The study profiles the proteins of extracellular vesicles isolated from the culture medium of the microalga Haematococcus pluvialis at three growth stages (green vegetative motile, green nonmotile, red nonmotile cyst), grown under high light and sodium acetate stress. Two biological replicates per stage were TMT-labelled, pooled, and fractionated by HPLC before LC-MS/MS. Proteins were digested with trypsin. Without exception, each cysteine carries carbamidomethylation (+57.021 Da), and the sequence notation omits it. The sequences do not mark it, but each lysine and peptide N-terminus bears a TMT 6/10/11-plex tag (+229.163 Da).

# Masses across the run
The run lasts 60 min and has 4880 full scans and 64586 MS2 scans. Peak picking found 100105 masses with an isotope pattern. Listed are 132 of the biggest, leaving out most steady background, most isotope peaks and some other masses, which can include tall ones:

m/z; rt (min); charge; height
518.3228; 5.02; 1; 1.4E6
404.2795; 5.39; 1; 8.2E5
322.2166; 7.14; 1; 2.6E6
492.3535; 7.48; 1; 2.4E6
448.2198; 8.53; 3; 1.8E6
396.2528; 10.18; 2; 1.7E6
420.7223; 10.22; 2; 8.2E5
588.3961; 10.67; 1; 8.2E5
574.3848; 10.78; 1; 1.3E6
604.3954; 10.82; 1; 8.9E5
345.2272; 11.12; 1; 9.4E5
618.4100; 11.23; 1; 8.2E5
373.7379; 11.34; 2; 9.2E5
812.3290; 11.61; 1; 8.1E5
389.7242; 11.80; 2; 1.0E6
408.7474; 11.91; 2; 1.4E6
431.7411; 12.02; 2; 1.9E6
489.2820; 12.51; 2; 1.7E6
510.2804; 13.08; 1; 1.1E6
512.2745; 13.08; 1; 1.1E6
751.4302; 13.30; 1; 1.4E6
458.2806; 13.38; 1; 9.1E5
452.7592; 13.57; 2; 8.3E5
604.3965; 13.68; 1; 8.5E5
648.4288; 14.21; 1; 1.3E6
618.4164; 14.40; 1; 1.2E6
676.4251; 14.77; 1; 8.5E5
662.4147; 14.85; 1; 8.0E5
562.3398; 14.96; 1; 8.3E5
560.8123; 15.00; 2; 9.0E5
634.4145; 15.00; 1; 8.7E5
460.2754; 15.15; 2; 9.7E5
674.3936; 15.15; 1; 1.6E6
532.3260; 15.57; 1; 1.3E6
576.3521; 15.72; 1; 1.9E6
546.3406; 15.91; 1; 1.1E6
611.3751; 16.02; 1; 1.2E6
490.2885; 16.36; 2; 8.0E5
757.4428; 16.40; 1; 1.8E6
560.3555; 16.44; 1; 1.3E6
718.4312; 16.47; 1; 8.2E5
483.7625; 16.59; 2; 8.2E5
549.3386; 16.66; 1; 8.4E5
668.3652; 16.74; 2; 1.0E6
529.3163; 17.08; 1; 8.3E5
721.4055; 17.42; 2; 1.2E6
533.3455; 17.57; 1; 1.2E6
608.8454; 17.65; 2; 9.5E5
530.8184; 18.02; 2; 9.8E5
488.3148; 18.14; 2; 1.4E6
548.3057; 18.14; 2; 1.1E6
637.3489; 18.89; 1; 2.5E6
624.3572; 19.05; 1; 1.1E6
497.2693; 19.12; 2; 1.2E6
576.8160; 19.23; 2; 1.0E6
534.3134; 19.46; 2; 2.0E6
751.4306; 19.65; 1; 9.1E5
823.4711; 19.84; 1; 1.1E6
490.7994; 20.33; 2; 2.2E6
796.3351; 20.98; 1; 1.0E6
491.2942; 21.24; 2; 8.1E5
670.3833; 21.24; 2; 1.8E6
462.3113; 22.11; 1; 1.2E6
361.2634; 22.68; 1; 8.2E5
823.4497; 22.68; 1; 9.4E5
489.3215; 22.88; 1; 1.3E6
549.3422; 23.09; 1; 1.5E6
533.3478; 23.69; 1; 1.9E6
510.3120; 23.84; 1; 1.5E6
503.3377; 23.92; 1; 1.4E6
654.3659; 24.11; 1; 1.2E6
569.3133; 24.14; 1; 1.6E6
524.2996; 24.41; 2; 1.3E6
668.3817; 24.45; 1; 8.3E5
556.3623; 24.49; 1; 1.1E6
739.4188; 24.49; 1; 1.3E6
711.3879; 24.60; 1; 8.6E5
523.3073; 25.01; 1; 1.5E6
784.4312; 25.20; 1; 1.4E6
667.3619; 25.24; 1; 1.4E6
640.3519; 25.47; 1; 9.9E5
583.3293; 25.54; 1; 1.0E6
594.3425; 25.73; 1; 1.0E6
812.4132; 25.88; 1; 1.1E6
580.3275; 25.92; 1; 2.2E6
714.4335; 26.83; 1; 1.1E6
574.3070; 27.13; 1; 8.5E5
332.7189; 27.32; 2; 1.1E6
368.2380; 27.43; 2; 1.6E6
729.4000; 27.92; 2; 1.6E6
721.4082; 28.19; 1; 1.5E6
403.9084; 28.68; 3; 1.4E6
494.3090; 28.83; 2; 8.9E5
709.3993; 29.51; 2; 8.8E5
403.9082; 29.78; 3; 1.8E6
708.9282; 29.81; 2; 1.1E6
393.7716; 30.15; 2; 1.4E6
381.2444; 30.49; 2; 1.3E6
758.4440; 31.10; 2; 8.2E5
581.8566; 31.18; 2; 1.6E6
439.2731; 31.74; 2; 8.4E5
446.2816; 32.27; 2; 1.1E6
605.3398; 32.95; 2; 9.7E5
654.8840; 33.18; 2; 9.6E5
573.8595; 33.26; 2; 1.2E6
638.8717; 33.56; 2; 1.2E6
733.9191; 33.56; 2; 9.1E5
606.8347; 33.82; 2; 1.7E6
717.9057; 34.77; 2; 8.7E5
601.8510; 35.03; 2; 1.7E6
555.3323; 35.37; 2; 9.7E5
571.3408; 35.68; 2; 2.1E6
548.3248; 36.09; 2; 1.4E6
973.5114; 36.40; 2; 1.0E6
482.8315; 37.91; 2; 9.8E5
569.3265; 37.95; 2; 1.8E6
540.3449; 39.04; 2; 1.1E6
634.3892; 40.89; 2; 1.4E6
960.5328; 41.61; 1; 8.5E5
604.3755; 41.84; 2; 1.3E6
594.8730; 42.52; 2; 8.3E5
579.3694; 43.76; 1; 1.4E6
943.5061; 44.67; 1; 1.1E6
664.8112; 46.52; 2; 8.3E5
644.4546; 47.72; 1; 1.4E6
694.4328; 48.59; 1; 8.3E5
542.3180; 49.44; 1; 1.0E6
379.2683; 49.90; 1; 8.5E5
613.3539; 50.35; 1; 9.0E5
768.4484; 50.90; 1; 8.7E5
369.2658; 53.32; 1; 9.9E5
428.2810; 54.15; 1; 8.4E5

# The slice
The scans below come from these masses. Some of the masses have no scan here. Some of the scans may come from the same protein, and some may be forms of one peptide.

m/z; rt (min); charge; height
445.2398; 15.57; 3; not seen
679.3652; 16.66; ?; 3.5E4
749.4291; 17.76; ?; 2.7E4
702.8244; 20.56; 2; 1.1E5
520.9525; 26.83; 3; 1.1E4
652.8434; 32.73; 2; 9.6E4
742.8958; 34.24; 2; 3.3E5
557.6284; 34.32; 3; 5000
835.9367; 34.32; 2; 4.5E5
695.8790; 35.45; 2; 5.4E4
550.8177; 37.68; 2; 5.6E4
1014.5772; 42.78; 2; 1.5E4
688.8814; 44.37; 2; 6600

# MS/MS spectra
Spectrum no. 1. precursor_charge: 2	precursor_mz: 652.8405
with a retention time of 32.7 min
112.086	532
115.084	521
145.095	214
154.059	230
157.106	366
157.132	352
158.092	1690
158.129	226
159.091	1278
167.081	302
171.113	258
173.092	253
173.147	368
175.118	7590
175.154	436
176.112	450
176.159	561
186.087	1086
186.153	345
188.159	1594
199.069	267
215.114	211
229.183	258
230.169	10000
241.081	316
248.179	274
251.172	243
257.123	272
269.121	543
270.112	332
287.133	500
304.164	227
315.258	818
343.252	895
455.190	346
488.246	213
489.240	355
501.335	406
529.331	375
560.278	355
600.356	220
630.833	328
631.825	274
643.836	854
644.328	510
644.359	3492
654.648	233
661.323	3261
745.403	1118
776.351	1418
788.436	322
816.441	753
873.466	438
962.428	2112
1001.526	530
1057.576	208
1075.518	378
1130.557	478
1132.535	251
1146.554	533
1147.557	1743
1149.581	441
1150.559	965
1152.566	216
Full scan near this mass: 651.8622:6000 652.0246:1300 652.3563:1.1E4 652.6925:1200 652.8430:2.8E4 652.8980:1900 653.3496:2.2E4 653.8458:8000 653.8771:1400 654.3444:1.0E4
Best match: IWDTAGQER (prob. 0.99)
Source protein: Uncharacterized protein (HaLaN_05227, A0A699YIH1, Haematococcus lacustris)
Assigned peaks:
  175.118 y1
  304.164 y2
  489.240 y4
  560.278 y5
  661.323 y6
  776.351 y7
  962.428 y8
  343.252 b1
  529.331 b2
  644.359 b3
  745.403 b4
  816.441 b5
  873.466 b6
  1001.526 b7
  1130.557 b8
  157.106 y1-H2O
  158.092 y1-NH3
  287.133 y2-NH3
  315.258 a1
  501.335 a2
  643.836 parent-H2O^2
  644.328 parent-NH3^2
  173.092 internal TA
  186.087 internal GQ
  257.123 internal AGQ
  112.086 imm R-NH3
  159.091 imm W
  230.169 cleaved tag

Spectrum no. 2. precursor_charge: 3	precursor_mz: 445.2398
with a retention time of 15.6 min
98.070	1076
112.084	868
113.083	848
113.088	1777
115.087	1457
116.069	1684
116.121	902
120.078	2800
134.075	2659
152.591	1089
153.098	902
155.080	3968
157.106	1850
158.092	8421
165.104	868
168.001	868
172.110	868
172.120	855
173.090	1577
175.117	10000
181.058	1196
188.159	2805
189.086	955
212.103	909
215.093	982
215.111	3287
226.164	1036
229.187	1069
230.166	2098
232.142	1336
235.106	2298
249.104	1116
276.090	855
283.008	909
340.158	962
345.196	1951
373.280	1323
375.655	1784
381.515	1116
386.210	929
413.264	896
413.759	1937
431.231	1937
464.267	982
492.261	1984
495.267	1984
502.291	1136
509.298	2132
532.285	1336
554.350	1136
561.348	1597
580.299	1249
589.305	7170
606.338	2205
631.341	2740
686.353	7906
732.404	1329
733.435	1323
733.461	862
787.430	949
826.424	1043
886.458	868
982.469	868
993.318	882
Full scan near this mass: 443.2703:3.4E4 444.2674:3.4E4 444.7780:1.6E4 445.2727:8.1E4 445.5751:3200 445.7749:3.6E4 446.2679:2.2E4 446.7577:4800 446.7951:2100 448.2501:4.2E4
Best match: DFRPGTQAGR (prob. 0.90)
Source protein: Uncharacterized protein (HaLaN_25012, A0A6A0A229, Haematococcus lacustris)
Assigned peaks:
  175.117 y1
  232.142 y2
  431.231 y4
  532.285 y5
  589.305 y6
  686.353 y7
  495.267 y9^2
  345.196 b1
  492.261 b2
  580.299 b9^2
  157.106 y1-H2O
  158.092 y1-NH3
  215.111 y2-NH3
  631.341 b3-NH3
  886.458 b6-NH3
  464.267 a2
  155.080 internal PG
  120.078 imm F

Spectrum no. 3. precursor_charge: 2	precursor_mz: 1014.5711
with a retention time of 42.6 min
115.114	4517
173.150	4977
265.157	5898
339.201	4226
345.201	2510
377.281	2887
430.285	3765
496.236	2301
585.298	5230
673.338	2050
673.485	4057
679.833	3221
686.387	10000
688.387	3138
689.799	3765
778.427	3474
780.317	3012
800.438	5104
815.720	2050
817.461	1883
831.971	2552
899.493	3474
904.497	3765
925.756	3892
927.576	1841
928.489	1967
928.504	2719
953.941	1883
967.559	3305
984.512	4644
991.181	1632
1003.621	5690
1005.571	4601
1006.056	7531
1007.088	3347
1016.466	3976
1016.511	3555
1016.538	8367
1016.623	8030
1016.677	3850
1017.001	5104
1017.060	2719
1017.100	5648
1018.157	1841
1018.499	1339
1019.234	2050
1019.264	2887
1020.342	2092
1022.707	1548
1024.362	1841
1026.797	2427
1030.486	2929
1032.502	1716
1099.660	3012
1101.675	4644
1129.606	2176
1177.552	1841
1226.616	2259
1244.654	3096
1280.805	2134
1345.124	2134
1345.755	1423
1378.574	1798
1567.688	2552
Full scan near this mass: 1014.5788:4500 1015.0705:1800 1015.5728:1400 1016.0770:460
Best match: DILDNQPSNELALK (prob. 0.90)
Source protein: ER membrane protein complex subunit 2 (HaLaN_15347, A0A699ZI50, Haematococcus lacustris)
Assigned peaks:
  673.485 y4
  345.201 b1
  686.387 b4
  800.438 b5
  928.489 b6
  1226.616 b9
  430.285 a2
  1005.571 parent-H2O^2
  1006.056 parent-NH3^2

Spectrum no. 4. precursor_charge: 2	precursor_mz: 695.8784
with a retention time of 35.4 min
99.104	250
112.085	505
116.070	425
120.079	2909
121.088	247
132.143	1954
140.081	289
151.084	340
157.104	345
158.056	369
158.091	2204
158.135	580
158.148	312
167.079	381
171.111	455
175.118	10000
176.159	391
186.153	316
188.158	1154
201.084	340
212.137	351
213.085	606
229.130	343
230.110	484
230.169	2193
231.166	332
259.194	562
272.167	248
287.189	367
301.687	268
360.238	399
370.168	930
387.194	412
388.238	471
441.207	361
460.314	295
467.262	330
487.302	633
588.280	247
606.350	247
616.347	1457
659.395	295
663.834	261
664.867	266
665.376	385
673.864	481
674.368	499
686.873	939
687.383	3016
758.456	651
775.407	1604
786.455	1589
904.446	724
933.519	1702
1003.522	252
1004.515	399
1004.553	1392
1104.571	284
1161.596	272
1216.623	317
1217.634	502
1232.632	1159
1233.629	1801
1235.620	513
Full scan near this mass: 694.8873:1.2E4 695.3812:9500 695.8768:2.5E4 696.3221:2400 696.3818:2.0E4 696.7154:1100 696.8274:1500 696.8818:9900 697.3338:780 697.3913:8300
Best match: GTVEAVFAPDR (prob. 0.99)
Source protein: Chlorophyll a-b binding protein, chloroplastic (HaLaN_04631, A0A699YT12, Haematococcus lacustris)
Assigned peaks:
  175.118 y1
  387.194 y3
  775.407 y7
  904.446 y8
  1003.522 y9
  1104.571 y10
  287.189 b1
  388.238 b2
  487.302 b3
  616.347 b4
  687.383 b5
  786.455 b6
  933.519 b7
  1004.553 b8
  1216.623 b10
  158.091 y1-NH3
  370.168 y3-NH3
  441.207 y4-NH3
  588.280 y5-NH3
  259.194 a1
  360.238 a2
  758.456 a6
  686.873 parent-H2O^2
  171.111 internal AV
  201.084 internal EA
  213.085 internal PD
  112.085 imm R-NH3
  120.079 imm F
  230.169 cleaved tag

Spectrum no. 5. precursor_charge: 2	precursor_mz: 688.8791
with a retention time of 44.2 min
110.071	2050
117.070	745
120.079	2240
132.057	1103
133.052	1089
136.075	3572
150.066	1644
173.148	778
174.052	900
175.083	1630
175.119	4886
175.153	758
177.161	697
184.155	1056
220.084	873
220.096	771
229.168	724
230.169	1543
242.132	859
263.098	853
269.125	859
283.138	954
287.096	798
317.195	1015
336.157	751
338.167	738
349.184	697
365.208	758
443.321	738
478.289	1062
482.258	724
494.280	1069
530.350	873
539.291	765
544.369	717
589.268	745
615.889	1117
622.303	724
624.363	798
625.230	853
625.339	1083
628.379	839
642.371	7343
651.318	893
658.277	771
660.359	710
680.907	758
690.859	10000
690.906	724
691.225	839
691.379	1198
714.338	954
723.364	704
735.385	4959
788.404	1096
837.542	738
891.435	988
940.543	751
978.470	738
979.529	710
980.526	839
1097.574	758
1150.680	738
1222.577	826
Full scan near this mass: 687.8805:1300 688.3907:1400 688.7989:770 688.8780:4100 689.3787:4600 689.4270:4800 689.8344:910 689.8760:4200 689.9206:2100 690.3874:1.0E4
Best match: unassigned

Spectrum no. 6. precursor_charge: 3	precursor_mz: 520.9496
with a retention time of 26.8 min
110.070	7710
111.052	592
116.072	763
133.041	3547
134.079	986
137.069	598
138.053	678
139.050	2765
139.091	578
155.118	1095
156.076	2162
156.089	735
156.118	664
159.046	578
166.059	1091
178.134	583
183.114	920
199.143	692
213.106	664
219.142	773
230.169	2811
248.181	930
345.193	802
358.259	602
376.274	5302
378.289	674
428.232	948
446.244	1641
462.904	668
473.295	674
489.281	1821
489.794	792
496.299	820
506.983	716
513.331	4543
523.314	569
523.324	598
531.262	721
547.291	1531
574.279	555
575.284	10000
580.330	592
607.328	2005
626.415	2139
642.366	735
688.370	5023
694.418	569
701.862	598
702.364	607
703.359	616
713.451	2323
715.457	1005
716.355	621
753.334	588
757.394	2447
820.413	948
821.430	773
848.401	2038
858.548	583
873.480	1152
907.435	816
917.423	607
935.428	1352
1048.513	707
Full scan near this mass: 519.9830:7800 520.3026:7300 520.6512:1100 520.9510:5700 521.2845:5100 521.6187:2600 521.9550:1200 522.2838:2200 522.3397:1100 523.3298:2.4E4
Best match: DTELCSLHK (prob. 0.99)
Source protein: P-type Ca(2+) transporter (HaLaN_05580, A0A699YLT4, Haematococcus lacustris)
Assigned peaks:
  376.274 y1
  513.331 y2
  626.415 y3
  713.451 y4
  873.480 y5
  345.193 b1
  446.244 b2
  575.284 b3
  688.370 b4
  848.401 b5
  935.428 b6
  1048.513 b7
  496.299 y2-NH3
  428.232 b2-H2O
  917.423 b6-H2O
  547.291 a3
  907.435 a6
  110.070 imm H
  133.041 imm C(cam)
  230.169 cleaved tag

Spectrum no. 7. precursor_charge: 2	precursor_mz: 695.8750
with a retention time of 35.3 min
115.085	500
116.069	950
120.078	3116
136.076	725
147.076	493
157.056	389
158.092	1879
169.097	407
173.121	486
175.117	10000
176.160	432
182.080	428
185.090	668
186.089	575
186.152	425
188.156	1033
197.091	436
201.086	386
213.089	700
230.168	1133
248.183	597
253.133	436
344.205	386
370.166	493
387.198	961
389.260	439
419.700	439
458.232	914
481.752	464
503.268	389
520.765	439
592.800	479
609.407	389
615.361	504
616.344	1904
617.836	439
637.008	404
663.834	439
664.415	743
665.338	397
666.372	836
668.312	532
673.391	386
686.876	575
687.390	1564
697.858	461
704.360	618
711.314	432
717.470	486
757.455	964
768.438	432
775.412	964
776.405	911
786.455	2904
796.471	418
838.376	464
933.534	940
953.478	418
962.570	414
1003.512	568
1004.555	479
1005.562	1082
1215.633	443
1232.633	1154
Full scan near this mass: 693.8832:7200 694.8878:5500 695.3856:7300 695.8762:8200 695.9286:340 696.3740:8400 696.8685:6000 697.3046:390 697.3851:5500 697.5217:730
Same precursor as scan 4 and at about the same time. The peaks in common include that scan's b5, b6, b7, b8, y1, y3, y7 and y9.
Best match: GTVEAVFAPDR (prob. 0.99)
Source protein: Chlorophyll a-b binding protein, chloroplastic (HaLaN_04631, A0A699YT12, Haematococcus lacustris)
Assigned peaks:
  175.117 y1
  387.198 y3
  458.232 y4
  704.360 y6
  775.412 y7
  1003.512 y9
  616.344 b4
  687.390 b5
  786.455 b6
  933.534 b7
  1004.555 b8
  158.092 y1-NH3
  370.166 y3-NH3
  768.438 b6-H2O
  686.876 parent-H2O^2
  169.097 internal AP
  201.086 internal EA
  120.078 imm F
  230.168 cleaved tag

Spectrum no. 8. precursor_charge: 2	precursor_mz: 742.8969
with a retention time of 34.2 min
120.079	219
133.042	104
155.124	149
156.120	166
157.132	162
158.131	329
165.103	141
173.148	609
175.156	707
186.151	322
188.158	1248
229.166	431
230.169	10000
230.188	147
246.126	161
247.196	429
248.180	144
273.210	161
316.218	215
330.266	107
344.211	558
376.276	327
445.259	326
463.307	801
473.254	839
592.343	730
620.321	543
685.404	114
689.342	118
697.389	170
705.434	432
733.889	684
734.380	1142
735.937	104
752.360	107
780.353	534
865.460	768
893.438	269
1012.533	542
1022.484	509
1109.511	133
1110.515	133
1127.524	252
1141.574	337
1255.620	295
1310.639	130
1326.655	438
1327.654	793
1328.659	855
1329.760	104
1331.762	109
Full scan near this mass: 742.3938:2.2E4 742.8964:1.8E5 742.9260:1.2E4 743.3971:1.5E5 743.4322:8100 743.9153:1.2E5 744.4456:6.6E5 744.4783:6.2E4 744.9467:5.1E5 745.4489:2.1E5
Best match: NEFCLESK (prob. 0.99)
Source protein: Uncharacterized protein (HaLaN_05227, A0A699YIH1, Haematococcus lacustris)
Assigned peaks:
  376.276 y1
  463.307 y2
  592.343 y3
  705.434 y4
  865.460 y5
  1012.533 y6
  1141.574 y7
  344.211 b1
  473.254 b2
  620.321 b3
  780.353 b4
  893.438 b5
  1022.484 b6
  1109.511 b7
  316.218 a1
  445.259 a2
  752.360 a4
  733.889 parent-H2O^2
  734.380 parent-NH3^2
  120.079 imm F
  133.042 imm C(cam)
  230.169 cleaved tag
  1110.515 b7 iso1

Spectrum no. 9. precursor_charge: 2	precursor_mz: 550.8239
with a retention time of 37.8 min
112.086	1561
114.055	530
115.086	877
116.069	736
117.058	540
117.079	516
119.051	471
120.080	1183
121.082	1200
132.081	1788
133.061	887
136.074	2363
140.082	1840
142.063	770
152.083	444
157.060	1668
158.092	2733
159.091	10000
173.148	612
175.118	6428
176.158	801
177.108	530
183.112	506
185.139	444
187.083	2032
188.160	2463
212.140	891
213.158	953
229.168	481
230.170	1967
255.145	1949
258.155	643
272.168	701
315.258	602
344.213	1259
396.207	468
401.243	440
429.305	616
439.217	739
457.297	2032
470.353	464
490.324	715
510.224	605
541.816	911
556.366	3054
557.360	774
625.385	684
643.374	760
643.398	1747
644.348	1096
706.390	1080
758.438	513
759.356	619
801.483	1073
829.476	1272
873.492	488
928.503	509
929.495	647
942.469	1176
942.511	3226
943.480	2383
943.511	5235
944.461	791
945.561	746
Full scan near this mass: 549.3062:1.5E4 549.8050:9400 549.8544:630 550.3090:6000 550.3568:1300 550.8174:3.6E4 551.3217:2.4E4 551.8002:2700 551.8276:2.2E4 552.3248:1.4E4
Best match: NLVSWPR (prob. 0.98)
Source protein: Peptidase_S15 domain-containing protein (HaLaN_31636, A0A6A0AI80, Haematococcus lacustris)
Assigned peaks:
  175.118 y1
  272.168 y2
  644.348 y5
  344.213 b1
  457.297 b2
  556.366 b3
  643.398 b4
  829.476 b5
  158.092 y1-NH3
  255.145 y2-NH3
  625.385 b4-H2O
  429.305 a2
  801.483 a5
  541.816 parent-H2O^2
  112.086 imm R-NH3
  159.091 imm W
  230.170 cleaved tag

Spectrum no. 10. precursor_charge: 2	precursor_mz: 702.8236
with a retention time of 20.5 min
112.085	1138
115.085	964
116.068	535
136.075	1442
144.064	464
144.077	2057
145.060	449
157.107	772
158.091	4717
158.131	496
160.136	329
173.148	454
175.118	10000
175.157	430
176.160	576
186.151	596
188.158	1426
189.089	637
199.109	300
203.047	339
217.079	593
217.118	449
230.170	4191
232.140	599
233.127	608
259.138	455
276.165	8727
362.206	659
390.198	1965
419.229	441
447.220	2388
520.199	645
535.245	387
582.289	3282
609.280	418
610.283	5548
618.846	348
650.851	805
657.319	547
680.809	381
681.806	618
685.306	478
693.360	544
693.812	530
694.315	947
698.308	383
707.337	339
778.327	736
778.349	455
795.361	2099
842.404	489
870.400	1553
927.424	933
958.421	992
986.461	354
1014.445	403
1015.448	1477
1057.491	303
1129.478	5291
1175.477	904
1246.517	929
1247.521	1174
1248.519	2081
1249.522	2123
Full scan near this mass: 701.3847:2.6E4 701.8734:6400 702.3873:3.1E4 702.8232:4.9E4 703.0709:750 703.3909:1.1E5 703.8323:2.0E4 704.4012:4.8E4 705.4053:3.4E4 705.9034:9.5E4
Best match: CGYPYGSDTR (prob. 0.99)
Source protein: P-type Ca(2+) transporter (HaLaN_05580, A0A699YLT4, Haematococcus lacustris)
Assigned peaks:
  175.118 y1
  276.165 y2
  535.245 y5
  698.308 y6
  795.361 y7
  958.421 y8
  1015.448 y9
  390.198 b1
  447.220 b2
  610.283 b3
  707.337 b4
  870.400 b5
  927.424 b6
  1014.445 b7
  1129.478 b8
  157.107 y1-H2O
  158.091 y1-NH3
  259.138 y2-NH3
  778.327 y7-NH3
  362.206 a1
  419.229 a2
  582.289 a3
  842.404 a5
  986.461 a7
  693.812 parent-H2O^2
  694.315 parent-NH3^2
  145.060 internal GS
  217.079 internal DT
  520.199 internal PYGSD
  112.085 imm R-NH3
  136.075 imm Y
  230.170 cleaved tag

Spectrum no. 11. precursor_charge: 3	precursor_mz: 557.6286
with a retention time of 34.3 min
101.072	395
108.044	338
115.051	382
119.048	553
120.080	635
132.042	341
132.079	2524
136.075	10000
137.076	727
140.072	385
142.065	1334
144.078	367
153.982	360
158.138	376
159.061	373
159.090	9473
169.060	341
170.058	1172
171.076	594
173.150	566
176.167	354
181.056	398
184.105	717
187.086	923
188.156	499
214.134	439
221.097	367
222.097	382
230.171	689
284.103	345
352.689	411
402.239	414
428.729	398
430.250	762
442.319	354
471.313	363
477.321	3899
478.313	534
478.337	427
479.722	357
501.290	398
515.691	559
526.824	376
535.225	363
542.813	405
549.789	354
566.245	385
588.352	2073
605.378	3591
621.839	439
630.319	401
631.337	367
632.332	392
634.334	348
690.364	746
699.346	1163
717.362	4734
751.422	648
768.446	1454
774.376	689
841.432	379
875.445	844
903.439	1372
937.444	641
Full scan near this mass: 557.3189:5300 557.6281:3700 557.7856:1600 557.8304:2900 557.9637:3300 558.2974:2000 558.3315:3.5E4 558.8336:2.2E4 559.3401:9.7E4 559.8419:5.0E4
Best match: AEAESWYQTK (prob. 0.99)
Source protein: Keratin, type II cytoskeletal 6A (KRT6A, P02538, Homo sapiens) (or a close relative), a common contaminant
Assigned peaks:
  477.321 y2
  605.378 y3
  768.446 y4
  430.250 b2
  501.290 b3
  630.319 b4
  717.362 b5
  903.439 b6
  588.352 y3-NH3
  751.422 y4-NH3
  699.346 b5-H2O
  875.445 a6
  101.072 imm Q
  136.075 imm Y
  159.090 imm W
  230.171 cleaved tag
  137.076 imm Y iso1

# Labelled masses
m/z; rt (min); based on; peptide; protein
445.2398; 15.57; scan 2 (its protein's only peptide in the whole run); DFRPGTQAGR; Uncharacterized protein (A0A6A0A229) (rests on one peptide)
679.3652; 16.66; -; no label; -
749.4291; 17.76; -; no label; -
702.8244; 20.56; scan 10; CGYPYGSDTR; P-type Ca(2+) transporter (A0A699YLT4)
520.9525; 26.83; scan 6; DTELCSLHK; P-type Ca(2+) transporter (A0A699YLT4)
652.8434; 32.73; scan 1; IWDTAGQER; Uncharacterized protein (A0A699YIH1)
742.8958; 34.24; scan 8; NEFCLESK; Uncharacterized protein (A0A699YIH1)
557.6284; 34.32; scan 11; AEAESWYQTK; KRT6A of Homo sapiens (or a close relative), a contaminant
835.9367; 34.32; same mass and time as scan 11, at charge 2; AEAESWYQTK; KRT6A of Homo sapiens (or a close relative), a contaminant
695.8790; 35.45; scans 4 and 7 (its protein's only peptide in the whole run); GTVEAVFAPDR; Chlorophyll a-b binding protein, chloroplastic (A0A699YT12) (rests on one peptide)
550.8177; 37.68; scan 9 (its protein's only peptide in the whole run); NLVSWPR; Peptidase_S15 domain-containing protein (A0A6A0AI80) (rests on one peptide)
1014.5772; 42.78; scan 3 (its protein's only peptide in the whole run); DILDNQPSNELALK; ER membrane protein complex subunit 2 (A0A699ZI50) (rests on one peptide)
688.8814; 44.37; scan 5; no label; -

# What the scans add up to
- Scans 1 and 8: 2 peptides of Uncharacterized protein (HaLaN_05227, A0A699YIH1, Haematococcus lacustris). These scans cover residues 61-68 and 91-99 of its 438 residues.
- Scans 6 and 10: 2 peptides of P-type Ca(2+) transporter (HaLaN_05580, A0A699YLT4, Haematococcus lacustris). These scans cover residues 432-450 of its 691 residues.